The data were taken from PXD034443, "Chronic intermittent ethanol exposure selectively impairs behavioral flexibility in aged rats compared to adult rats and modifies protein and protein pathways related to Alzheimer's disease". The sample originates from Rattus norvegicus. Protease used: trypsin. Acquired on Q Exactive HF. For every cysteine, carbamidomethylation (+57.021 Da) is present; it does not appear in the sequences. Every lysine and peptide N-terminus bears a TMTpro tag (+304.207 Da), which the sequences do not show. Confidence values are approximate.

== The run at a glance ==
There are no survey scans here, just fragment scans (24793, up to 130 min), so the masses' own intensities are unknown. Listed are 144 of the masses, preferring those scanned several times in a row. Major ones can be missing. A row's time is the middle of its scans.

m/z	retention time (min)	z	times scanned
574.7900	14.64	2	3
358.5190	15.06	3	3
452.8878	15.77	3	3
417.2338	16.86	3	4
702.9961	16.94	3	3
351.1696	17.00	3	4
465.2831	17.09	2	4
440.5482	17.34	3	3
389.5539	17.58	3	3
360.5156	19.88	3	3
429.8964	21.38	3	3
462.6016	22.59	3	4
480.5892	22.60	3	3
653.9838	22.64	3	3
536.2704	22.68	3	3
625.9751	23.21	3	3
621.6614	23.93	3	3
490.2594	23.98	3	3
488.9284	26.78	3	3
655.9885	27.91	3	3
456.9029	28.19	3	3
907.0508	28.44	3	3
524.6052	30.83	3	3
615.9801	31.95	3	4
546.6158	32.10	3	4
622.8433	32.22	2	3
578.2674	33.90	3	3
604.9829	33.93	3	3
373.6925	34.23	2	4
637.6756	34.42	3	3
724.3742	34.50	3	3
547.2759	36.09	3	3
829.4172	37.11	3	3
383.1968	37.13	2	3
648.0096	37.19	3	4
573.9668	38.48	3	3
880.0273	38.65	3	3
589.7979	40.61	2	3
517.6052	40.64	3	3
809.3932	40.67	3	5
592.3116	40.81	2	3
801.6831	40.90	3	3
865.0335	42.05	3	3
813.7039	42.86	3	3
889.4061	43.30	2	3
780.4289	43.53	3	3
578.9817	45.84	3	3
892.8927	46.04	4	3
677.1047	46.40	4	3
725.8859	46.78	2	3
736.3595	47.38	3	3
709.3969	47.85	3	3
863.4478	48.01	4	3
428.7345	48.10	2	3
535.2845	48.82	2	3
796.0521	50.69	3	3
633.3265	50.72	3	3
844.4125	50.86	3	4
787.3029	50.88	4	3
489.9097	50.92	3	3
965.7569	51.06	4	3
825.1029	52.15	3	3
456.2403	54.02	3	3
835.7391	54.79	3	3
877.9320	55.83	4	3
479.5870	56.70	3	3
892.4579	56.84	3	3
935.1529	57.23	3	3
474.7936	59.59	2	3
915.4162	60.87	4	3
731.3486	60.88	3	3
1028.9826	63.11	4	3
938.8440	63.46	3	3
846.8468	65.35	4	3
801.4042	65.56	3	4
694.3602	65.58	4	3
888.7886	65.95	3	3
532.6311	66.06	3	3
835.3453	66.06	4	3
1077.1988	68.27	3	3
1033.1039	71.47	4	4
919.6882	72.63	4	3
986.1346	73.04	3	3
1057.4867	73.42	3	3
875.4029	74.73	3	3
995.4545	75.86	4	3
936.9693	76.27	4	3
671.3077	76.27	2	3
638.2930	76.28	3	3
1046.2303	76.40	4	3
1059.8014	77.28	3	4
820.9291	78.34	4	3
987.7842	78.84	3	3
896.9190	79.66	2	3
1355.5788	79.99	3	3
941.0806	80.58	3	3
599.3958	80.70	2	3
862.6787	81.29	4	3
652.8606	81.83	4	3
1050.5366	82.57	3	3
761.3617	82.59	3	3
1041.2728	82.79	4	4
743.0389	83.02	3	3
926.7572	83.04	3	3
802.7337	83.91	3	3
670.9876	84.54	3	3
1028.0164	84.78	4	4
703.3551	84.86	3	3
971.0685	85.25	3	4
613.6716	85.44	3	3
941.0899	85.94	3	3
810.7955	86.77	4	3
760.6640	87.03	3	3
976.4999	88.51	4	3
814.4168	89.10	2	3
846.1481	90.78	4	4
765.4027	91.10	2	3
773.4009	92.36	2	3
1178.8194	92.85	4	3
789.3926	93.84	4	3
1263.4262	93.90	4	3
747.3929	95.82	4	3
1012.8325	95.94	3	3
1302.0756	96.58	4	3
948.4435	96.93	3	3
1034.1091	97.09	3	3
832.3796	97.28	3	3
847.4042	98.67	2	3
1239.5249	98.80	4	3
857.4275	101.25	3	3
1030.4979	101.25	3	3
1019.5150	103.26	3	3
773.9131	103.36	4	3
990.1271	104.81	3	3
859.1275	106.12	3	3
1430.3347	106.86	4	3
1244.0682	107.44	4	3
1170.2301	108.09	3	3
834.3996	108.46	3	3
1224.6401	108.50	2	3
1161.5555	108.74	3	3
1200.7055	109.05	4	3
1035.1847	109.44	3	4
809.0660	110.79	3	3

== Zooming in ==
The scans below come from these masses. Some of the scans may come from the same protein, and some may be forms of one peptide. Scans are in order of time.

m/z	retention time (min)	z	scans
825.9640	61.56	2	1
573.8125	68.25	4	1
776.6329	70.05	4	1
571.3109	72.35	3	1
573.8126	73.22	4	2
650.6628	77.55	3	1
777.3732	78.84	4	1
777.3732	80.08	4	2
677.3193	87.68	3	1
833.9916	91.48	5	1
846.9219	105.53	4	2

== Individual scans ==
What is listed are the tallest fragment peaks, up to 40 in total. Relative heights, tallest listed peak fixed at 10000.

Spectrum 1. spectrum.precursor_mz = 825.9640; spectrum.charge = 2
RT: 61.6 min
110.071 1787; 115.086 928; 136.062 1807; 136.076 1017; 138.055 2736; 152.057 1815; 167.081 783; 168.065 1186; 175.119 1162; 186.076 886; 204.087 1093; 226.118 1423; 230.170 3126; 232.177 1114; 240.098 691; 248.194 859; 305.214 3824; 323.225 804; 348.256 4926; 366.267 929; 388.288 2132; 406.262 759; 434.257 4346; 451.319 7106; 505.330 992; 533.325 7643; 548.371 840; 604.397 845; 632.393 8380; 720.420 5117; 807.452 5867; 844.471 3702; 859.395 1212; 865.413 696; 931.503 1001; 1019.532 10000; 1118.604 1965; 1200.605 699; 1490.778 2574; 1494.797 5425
Possible identities: {"EVVPDSPGDK": "99%"}
Explained peaks:
110.071 1787 <?>; 115.086 928 <?>; 136.062 1807 <?>; 136.076 1017 <?>; 138.055 2736 <?>; 152.057 1815 <?>; 167.081 783 <?>; 168.065 1186 <?>; 175.119 1162 <?>; 186.076 886 <?>; 204.087 1093 <?>; 226.118 1423 <?>; 230.170 3126 <?>; 232.177 1114 <?>; 240.098 691 <?>; 248.194 859 <?>; 305.214 3824 <tag ion>; 323.225 804 <?>; 348.256 4926 <?>; 366.267 929 <?>; 388.288 2132 <?>; 406.262 759 <a1>; 434.257 4346 <b1>; 451.319 7106 <y1>; 505.330 992 <a2>; 533.325 7643 <b2>; 548.371 840 <?>; 604.397 845 <a3>; 632.393 8380 <b3>; 720.420 5117 <y4>; 807.452 5867 <y5>; 844.471 3702 <b5>; 859.395 1212 <?>; 865.413 696 <?>; 931.503 1001 <b6>; 1019.532 10000 <y7>; 1118.604 1965 <y8>; 1200.605 699 <b9>; 1490.778 2574 <?>; 1494.797 5425 <?>

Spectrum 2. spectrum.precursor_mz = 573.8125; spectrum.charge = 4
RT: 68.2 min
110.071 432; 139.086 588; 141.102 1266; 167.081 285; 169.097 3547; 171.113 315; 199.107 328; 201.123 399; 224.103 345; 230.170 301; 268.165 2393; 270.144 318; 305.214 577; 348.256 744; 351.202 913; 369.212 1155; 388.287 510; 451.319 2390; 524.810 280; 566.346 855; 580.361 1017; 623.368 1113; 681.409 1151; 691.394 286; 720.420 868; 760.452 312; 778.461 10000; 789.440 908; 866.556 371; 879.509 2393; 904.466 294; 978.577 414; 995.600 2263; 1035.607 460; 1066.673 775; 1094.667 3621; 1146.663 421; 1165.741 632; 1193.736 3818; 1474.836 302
Possible identities: {"EKEVVPDS[+79.9663]PGDK": "99%"}
Explained peaks:
110.071 432 <?>; 139.086 588 <?>; 141.102 1266 <?>; 167.081 285 <?>; 169.097 3547 <?>; 171.113 315 <?>; 199.107 328 <?>; 201.123 399 <?>; 224.103 345 <?>; 230.170 301 <?>; 268.165 2393 <?>; 270.144 318 <?>; 305.214 577 <tag ion>; 348.256 744 <?>; 351.202 913 <?>; 369.212 1155 <?>; 388.287 510 <?>; 451.319 2390 <y1>; 524.810 280 <?>; 566.346 855 <y2>; 580.361 1017 <?>; 623.368 1113 <y3>; 681.409 1151 <?>; 691.394 286 <?>; 720.420 868 <y4>; 760.452 312 <?>; 778.461 10000 <?>; 789.440 908 <y5-98>; 866.556 371 <b2>; 879.509 2393 <?>; 904.466 294 <y6-98>; 978.577 414 <b3-17>; 995.600 2263 <b3>; 1035.607 460 <?>; 1066.673 775 <a4>; 1094.667 3621 <b4>; 1146.663 421 <?>; 1165.741 632 <a5>; 1193.736 3818 <b5>; 1474.836 302 <b8-98>

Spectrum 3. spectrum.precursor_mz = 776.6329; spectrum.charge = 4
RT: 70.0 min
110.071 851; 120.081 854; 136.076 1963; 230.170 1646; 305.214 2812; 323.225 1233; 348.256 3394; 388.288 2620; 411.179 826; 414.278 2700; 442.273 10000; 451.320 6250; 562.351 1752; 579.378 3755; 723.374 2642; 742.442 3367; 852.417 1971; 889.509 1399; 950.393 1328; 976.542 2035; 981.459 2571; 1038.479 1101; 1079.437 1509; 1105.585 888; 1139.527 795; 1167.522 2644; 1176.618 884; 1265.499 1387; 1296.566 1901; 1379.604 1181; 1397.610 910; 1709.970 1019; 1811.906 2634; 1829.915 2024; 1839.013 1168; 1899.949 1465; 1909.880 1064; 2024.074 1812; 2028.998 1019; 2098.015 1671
Possible identities: {"HPS[+79.9663]DEEGEETKAESFYQK": "99%"}
Explained peaks:
110.071 851 <immonium H>; 120.081 854 <immonium F>; 136.076 1963 <immonium Y>; 230.170 1646 <?>; 305.214 2812 <tag ion>; 323.225 1233 <?>; 348.256 3394 <?>; 388.288 2620 <?>; 411.179 826 <b4^2>; 414.278 2700 <a1>; 442.273 10000 <b1>; 451.320 6250 <y1>; 562.351 1752 <y2-17>; 579.378 3755 <y2>; 723.374 2642 <b4-98>; 742.442 3367 <y3>; 852.417 1971 <b5-98>; 889.509 1399 <y4>; 950.393 1328 <b5>; 976.542 2035 <y5>; 981.459 2571 <b6-98>; 1038.479 1101 <b7-98>; 1079.437 1509 <b6>; 1105.585 888 <y6>; 1139.527 795 <?>; 1167.522 2644 <b8-98>; 1176.618 884 <y7>; 1265.499 1387 <b8>; 1296.566 1901 <b9-98>; 1379.604 1181 <?>; 1397.610 910 <b10-98>; 1709.970 1019 <y9>; 1811.906 2634 <?>; 1829.915 2024 <b11-98>; 1839.013 1168 <y10>; 1899.949 1465 <?>; 1909.880 1064 <b11-18>; 2024.074 1812 <?>; 2028.998 1019 <?>; 2098.015 1671 <?>

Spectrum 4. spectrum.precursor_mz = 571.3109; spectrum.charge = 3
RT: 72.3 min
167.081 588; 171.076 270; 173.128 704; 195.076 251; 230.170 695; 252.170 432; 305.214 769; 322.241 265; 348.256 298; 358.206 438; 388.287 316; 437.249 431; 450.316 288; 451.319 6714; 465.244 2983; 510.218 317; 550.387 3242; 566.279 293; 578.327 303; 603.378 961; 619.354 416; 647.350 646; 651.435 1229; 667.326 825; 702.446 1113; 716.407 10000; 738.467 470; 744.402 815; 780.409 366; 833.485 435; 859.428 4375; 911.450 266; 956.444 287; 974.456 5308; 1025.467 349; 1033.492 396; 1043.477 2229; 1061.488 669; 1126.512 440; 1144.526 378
Possible identities: {"CLS[-18.0106]PDDSTVK": "80%", "CLSPD[-18.0106]DSTVK": "10%"}
Explained peaks for the leading candidate:
167.081 588 <internal S[-18.0106]P>; 171.076 270 <?>; 173.128 704 <?>; 195.076 251 <?>; 230.170 695 <?>; 252.170 432 <?>; 305.214 769 <tag ion>; 322.241 265 <?>; 348.256 298 <?>; 358.206 438 <?>; 388.287 316 <?>; 437.249 431 <a1>; 450.316 288 <?>; 451.319 6714 <y1>; 465.244 2983 <b1>; 510.218 317 <?>; 550.387 3242 <y2>; 566.279 293 <?>; 578.327 303 <b2>; 603.378 961 <?>; 619.354 416 <a3>; 647.350 646 <b3>; 651.435 1229 <y3>; 667.326 825 <?>; 702.446 1113 <?>; 716.407 10000 <a4>; 738.467 470 <y4>; 744.402 815 <b4>; 780.409 366 <?>; 833.485 435 <?>; 859.428 4375 <b5>; 911.450 266 <?>; 956.444 287 <b6-18>; 974.456 5308 <b6>; 1025.467 349 <?>; 1033.492 396 <a7>; 1043.477 2229 <b7-18>; 1061.488 669 <b7>; 1126.512 440 <?>; 1144.526 378 <b8-18>

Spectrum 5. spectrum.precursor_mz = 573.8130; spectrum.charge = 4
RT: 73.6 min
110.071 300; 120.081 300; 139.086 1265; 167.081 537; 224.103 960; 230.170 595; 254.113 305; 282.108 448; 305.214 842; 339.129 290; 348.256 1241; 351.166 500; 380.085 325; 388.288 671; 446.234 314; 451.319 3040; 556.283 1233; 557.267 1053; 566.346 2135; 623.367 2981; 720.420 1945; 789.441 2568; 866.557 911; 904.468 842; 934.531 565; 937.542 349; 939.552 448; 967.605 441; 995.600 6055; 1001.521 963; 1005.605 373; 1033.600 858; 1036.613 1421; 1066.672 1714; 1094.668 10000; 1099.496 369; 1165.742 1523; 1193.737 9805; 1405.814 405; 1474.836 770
Same precursor as scan 2, but 5 min later. Shared peaks include scan 2's b2, b3, b4, b5, y1, y2, y3 and y4.
Possible identities: {"EKEVVPDS[+79.9663]PGDK": "99%"}
Explained peaks:
110.071 300 <?>; 120.081 300 <?>; 139.086 1265 <?>; 167.081 537 <?>; 224.103 960 <?>; 230.170 595 <?>; 254.113 305 <?>; 282.108 448 <?>; 305.214 842 <tag ion>; 339.129 290 <?>; 348.256 1241 <?>; 351.166 500 <?>; 380.085 325 <internal PDS[+79.9663]>; 388.288 671 <?>; 446.234 314 <?>; 451.319 3040 <y1>; 556.283 1233 <?>; 557.267 1053 <?>; 566.346 2135 <y2>; 623.367 2981 <y3>; 720.420 1945 <y4>; 789.441 2568 <y5-98>; 866.557 911 <b2>; 904.468 842 <y6-98>; 934.531 565 <?>; 937.542 349 <?>; 939.552 448 <?>; 967.605 441 <a3>; 995.600 6055 <b3>; 1001.521 963 <y7-98>; 1005.605 373 <?>; 1033.600 858 <?>; 1036.613 1421 <?>; 1066.672 1714 <a4>; 1094.668 10000 <b4>; 1099.496 369 <y7>; 1165.742 1523 <a5>; 1193.737 9805 <b5>; 1405.814 405 <b7>; 1474.836 770 <b8-98>

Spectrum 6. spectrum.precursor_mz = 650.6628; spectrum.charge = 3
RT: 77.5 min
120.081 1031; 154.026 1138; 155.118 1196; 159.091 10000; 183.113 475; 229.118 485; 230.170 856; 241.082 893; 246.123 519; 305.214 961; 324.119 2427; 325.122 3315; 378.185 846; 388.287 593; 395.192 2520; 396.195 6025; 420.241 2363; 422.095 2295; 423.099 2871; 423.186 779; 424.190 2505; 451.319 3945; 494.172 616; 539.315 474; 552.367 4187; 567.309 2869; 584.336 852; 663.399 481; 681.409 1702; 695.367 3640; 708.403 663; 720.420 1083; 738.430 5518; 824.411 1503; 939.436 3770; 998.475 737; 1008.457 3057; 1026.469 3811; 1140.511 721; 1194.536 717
Possible identities: {"DFQEDSWGETK": "99%"}
Explained peaks:
120.081 1031 <immonium F>; 154.026 1138 <?>; 155.118 1196 <?>; 159.091 10000 <immonium W>; 183.113 475 <?>; 229.118 485 <?>; 230.170 856 <?>; 241.082 893 <?>; 246.123 519 <?>; 305.214 961 <tag ion>; 324.119 2427 <?>; 325.122 3315 <?>; 378.185 846 <?>; 388.287 593 <?>; 395.192 2520 <?>; 396.195 6025 <?>; 420.241 2363 <b1>; 422.095 2295 <?>; 423.099 2871 <?>; 423.186 779 <?>; 424.190 2505 <?>; 451.319 3945 <y1>; 494.172 616 <?>; 539.315 474 <a2>; 552.367 4187 <y2>; 567.309 2869 <b2>; 584.336 852 <?>; 663.399 481 <y3-18>; 681.409 1702 <y3>; 695.367 3640 <b3>; 708.403 663 <?>; 720.420 1083 <y4-18>; 738.430 5518 <y4>; 824.411 1503 <b4>; 939.436 3770 <b5>; 998.475 737 <a6>; 1008.457 3057 <b6-18>; 1026.469 3811 <b6>; 1140.511 721 <?>; 1194.536 717 <b7-18>

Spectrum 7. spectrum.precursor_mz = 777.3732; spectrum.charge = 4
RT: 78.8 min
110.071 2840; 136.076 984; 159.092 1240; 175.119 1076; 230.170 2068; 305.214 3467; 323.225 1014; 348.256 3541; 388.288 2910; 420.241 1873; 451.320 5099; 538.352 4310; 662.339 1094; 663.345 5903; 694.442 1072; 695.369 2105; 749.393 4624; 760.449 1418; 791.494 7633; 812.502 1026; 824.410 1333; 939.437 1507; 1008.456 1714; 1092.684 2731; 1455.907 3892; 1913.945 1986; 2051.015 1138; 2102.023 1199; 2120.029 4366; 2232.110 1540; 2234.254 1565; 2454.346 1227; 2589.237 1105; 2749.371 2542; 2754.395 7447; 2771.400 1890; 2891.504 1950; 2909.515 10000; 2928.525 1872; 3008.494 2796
Against scan 6, the neutral mass is about 1156.50 Da heavier. Recurring here: scan 6's b1, b3, b4, b5 and y1.
Possible identities: {"DFQEDS[+79.9663]WGETKHS[+79.9663]PGVSK": "70%", "DFQEDSWGET[+79.9663]KHS[+79.9663]PGVSK": "25%"}
Explained peaks for the leading candidate:
110.071 2840 <immonium H>; 136.076 984 <?>; 159.092 1240 <immonium W>; 175.119 1076 <?>; 230.170 2068 <?>; 305.214 3467 <tag ion>; 323.225 1014 <?>; 348.256 3541 <?>; 388.288 2910 <?>; 420.241 1873 <b1>; 451.320 5099 <y1>; 538.352 4310 <y2>; 662.339 1094 <?>; 663.345 5903 <?>; 694.442 1072 <y4>; 695.369 2105 <b3>; 749.393 4624 <?>; 760.449 1418 <?>; 791.494 7633 <y5>; 812.502 1026 <?>; 824.410 1333 <b4>; 939.437 1507 <b5>; 1008.456 1714 <b6-98>; 1092.684 2731 <?>; 1455.907 3892 <?>; 1913.945 1986 <b11-98>; 2051.015 1138 <b12-98>; 2102.023 1199 <?>; 2120.029 4366 <?>; 2232.110 1540 <?>; 2234.254 1565 <?>; 2454.346 1227 <?>; 2589.237 1105 <?>; 2749.371 2542 <?>; 2754.395 7447 <?>; 2771.400 1890 <?>; 2891.504 1950 <?>; 2909.515 10000 <?>; 2928.525 1872 <?>; 3008.494 2796 <?>

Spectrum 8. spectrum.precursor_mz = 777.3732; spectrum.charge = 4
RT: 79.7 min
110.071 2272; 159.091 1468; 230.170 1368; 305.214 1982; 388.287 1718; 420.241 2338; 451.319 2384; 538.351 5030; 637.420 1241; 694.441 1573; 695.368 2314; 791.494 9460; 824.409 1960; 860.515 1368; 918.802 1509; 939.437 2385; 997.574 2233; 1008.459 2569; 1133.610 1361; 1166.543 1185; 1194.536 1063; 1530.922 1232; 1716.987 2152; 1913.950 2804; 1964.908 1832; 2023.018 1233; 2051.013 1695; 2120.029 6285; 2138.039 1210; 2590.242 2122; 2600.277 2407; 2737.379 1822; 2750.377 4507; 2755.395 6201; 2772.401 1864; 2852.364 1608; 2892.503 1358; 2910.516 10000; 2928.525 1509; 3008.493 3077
Compared with scan 6, this peptide measures about 1156.50 Da heavier. Recurring here: that scan's b1, b3, b4, b5 and y1.
Possible identities: {"DFQEDS[+79.9663]WGETKHS[+79.9663]PGVSK": "98%"}
Explained peaks:
110.071 2272 <immonium H>; 159.091 1468 <immonium W>; 230.170 1368 <?>; 305.214 1982 <tag ion>; 388.287 1718 <?>; 420.241 2338 <b1>; 451.319 2384 <y1>; 538.351 5030 <y2>; 637.420 1241 <y3>; 694.441 1573 <y4>; 695.368 2314 <b3>; 791.494 9460 <y5>; 824.409 1960 <b4>; 860.515 1368 <y6-98>; 918.802 1509 <?>; 939.437 2385 <b5>; 997.574 2233 <y7-98>; 1008.459 2569 <b6-98>; 1133.610 1361 <?>; 1166.543 1185 <?>; 1194.536 1063 <b7-98>; 1530.922 1232 <y9-98>; 1716.987 2152 <y11-98>; 1913.950 2804 <b11-98>; 1964.908 1832 <?>; 2023.018 1233 <?>; 2051.013 1695 <b12-98>; 2120.029 6285 <?>; 2138.039 1210 <?>; 2590.242 2122 <?>; 2600.277 2407 <?>; 2737.379 1822 <?>; 2750.377 4507 <?>; 2755.395 6201 <?>; 2772.401 1864 <?>; 2852.364 1608 <?>; 2892.503 1358 <?>; 2910.516 10000 <?>; 2928.525 1509 <?>; 3008.493 3077 <?>

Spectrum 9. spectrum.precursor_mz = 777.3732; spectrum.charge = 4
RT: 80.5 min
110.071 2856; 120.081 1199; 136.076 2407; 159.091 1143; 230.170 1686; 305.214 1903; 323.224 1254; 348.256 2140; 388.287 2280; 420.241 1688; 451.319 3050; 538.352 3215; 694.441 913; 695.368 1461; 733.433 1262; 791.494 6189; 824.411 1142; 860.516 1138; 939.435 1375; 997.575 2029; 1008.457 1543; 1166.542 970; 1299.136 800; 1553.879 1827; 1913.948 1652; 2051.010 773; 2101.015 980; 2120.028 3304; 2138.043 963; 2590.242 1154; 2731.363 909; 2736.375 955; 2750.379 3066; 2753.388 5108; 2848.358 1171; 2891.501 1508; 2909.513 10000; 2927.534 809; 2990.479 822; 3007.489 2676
The same precursor as scan 8. Recurring here: that scan's b1, b3, b4, b5, y1, y2, y4 and y5.
Possible identities: {"DFQEDS[+79.9663]WGETKHS[+79.9663]PGVSK": "80%", "DFQEDSWGET[+79.9663]KHS[+79.9663]PGVSK": "20%"}
Explained peaks for the leading candidate:
110.071 2856 <immonium H>; 120.081 1199 <immonium F>; 136.076 2407 <?>; 159.091 1143 <immonium W>; 230.170 1686 <?>; 305.214 1903 <tag ion>; 323.224 1254 <?>; 348.256 2140 <?>; 388.287 2280 <?>; 420.241 1688 <b1>; 451.319 3050 <y1>; 538.352 3215 <y2>; 694.441 913 <y4>; 695.368 1461 <b3>; 733.433 1262 <?>; 791.494 6189 <y5>; 824.411 1142 <b4>; 860.516 1138 <y6-98>; 939.435 1375 <b5>; 997.575 2029 <y7-98>; 1008.457 1543 <b6-98>; 1166.542 970 <?>; 1299.136 800 <?>; 1553.879 1827 <?>; 1913.948 1652 <b11-98>; 2051.010 773 <b12-98>; 2101.015 980 <?>; 2120.028 3304 <?>; 2138.043 963 <?>; 2590.242 1154 <?>; 2731.363 909 <?>; 2736.375 955 <?>; 2750.379 3066 <?>; 2753.388 5108 <?>; 2848.358 1171 <?>; 2891.501 1508 <?>; 2909.513 10000 <?>; 2927.534 809 <?>; 2990.479 822 <?>; 3007.489 2676 <?>

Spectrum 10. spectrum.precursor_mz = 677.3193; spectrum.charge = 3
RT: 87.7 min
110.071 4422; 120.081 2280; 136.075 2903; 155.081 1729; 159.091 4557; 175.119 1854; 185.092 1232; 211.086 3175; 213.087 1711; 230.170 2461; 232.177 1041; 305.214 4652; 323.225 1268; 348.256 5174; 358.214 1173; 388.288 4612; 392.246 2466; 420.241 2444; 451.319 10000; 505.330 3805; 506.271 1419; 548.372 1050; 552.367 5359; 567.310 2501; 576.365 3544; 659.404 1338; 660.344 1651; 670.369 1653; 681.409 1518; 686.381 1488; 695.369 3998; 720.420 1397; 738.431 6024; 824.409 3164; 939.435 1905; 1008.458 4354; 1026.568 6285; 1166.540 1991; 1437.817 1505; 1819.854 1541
Relative to scan 6, this peptide measures about 79.97 Da heavier. The peaks in common include that scan's b2, b3, b4, b5, y1, y2, y3 and y4.
Possible identities: {"DFQEDS[+79.9663]WGETK": "99%"}
Explained peaks:
110.071 4422 <?>; 120.081 2280 <immonium F>; 136.075 2903 <?>; 155.081 1729 <?>; 159.091 4557 <immonium W>; 175.119 1854 <?>; 185.092 1232 <?>; 211.086 3175 <?>; 213.087 1711 <?>; 230.170 2461 <?>; 232.177 1041 <?>; 305.214 4652 <tag ion>; 323.225 1268 <?>; 348.256 5174 <?>; 358.214 1173 <?>; 388.288 4612 <?>; 392.246 2466 <a1>; 420.241 2444 <b1>; 451.319 10000 <y1>; 505.330 3805 <?>; 506.271 1419 <?>; 548.372 1050 <?>; 552.367 5359 <y2>; 567.310 2501 <b2>; 576.365 3544 <?>; 659.404 1338 <?>; 660.344 1651 <?>; 670.369 1653 <?>; 681.409 1518 <y3>; 686.381 1488 <?>; 695.369 3998 <b3>; 720.420 1397 <y4-18>; 738.431 6024 <y4>; 824.409 3164 <b4>; 939.435 1905 <b5>; 1008.458 4354 <b6-98>; 1026.568 6285 <?>; 1166.540 1991 <?>; 1437.817 1505 <?>; 1819.854 1541 <?>

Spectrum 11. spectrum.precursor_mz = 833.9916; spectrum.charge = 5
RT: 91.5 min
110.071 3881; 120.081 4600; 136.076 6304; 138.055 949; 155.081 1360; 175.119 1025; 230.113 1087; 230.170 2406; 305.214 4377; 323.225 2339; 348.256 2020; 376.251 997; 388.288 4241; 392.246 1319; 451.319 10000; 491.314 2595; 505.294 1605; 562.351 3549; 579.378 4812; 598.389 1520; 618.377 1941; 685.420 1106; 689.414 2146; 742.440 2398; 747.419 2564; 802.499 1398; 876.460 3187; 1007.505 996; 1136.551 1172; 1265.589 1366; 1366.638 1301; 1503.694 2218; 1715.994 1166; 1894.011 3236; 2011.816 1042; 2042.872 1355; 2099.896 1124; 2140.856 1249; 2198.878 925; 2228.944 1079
Possible identities: {"AELEEMEETHPS[+79.9663]DEEGEETKAESFYQK via the M+1 peak": "80%", "AELEEMEETHPSDEEGEETKAES[+79.9663]FYQK via the M+1 peak": "15%"}
Explained peaks for the leading candidate:
110.071 3881 <immonium H>; 120.081 4600 <immonium F>; 136.076 6304 <immonium Y>; 138.055 949 <?>; 155.081 1360 <?>; 175.119 1025 <?>; 230.113 1087 <?>; 230.170 2406 <?>; 305.214 4377 <tag ion>; 323.225 2339 <?>; 348.256 2020 <a1>; 376.251 997 <b1>; 388.288 4241 <?>; 392.246 1319 <?>; 451.319 10000 <y1>; 491.314 2595 <?>; 505.294 1605 <b2>; 562.351 3549 <y2-17>; 579.378 4812 <y2>; 598.389 1520 <?>; 618.377 1941 <b3>; 685.420 1106 <?>; 689.414 2146 <?>; 742.440 2398 <y3>; 747.419 2564 <b4>; 802.499 1398 <?>; 876.460 3187 <b5>; 1007.505 996 <b6>; 1136.551 1172 <b7>; 1265.589 1366 <b8>; 1366.638 1301 <b9>; 1503.694 2218 <b10>; 1715.994 1166 <?>; 1894.011 3236 <?>; 2011.816 1042 <b14>; 2042.872 1355 <b15-98>; 2099.896 1124 <b16-98>; 2140.856 1249 <b15>; 2198.878 925 <?>; 2228.944 1079 <b17-98>

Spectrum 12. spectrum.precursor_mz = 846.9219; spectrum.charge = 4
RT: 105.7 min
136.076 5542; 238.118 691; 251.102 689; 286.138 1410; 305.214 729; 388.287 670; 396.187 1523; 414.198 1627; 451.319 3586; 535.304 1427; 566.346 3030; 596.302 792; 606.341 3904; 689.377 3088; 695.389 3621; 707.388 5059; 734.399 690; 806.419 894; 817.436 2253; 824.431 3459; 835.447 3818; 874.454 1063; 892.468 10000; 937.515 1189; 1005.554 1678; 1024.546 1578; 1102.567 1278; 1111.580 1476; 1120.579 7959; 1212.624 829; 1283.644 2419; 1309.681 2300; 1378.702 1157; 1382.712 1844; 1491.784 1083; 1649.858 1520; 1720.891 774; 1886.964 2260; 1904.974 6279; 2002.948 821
Possible identities: {"TEATQGLDYVPSAGTIS[+79.9663]PTSSLEEDK": "95%"}
Explained peaks:
136.076 5542 <immonium Y>; 238.118 691 <?>; 251.102 689 <?>; 286.138 1410 <internal GLD>; 305.214 729 <tag ion>; 388.287 670 <?>; 396.187 1523 <?>; 414.198 1627 <internal QGLD>; 451.319 3586 <y1>; 535.304 1427 <b2>; 566.346 3030 <y2>; 596.302 792 <?>; 606.341 3904 <b3>; 689.377 3088 <b4-18>; 695.389 3621 <y3>; 707.388 5059 <b4>; 734.399 690 <?>; 806.419 894 <y4-18>; 817.436 2253 <b5-18>; 824.431 3459 <y4>; 835.447 3818 <b5>; 874.454 1063 <b6-18>; 892.468 10000 <b6>; 937.515 1189 <y5>; 1005.554 1678 <b7>; 1024.546 1578 <y6>; 1102.567 1278 <b8-18>; 1111.580 1476 <y7>; 1120.579 7959 <b8>; 1212.624 829 <y8>; 1283.644 2419 <b9>; 1309.681 2300 <y9>; 1378.702 1157 <y10-98>; 1382.712 1844 <b10>; 1491.784 1083 <y11-98>; 1649.858 1520 <y13-98>; 1720.891 774 <y14-98>; 1886.964 2260 <?>; 1904.974 6279 <y16-98>; 2002.948 821 <y16>

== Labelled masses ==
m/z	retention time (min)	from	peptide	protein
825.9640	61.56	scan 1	EVVPDSPGDK	Map1a
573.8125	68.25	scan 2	EKEVVPDS[+79.9663]PGDK	Map1a
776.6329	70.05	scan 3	HPS[+79.9663]DEEGEETKAESFYQK	Map1a
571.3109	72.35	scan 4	CLS[-18.0106]PDDSTVK (site uncertain)	Map1a
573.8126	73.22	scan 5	EKEVVPDS[+79.9663]PGDK	Map1a
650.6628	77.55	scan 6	DFQEDSWGETK	Map1a
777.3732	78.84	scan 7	DFQEDS[+79.9663]WGETKHS[+79.9663]PGVSK (site uncertain)	Map1a
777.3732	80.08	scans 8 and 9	DFQEDS[+79.9663]WGETKHS[+79.9663]PGVSK	Map1a
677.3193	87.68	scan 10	DFQEDS[+79.9663]WGETK	Map1a
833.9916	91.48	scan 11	AELEEMEETHPS[+79.9663]DEEGEETKAESFYQK via the M+1 peak (site uncertain)	Map1a
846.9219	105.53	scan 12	TEATQGLDYVPSAGTIS[+79.9663]PTSSLEEDK	Map1a

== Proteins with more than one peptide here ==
- Scans 1, 2, 3, 4, 5, 6, 7, 8, 9, 10, 11 and 12: 8 peptides of Microtubule-associated protein 1A (Map1a, P34926). These scans cover residues 591-602, 655-681, 878-903, 978-987 and 1017-1034 of its 2774 residues.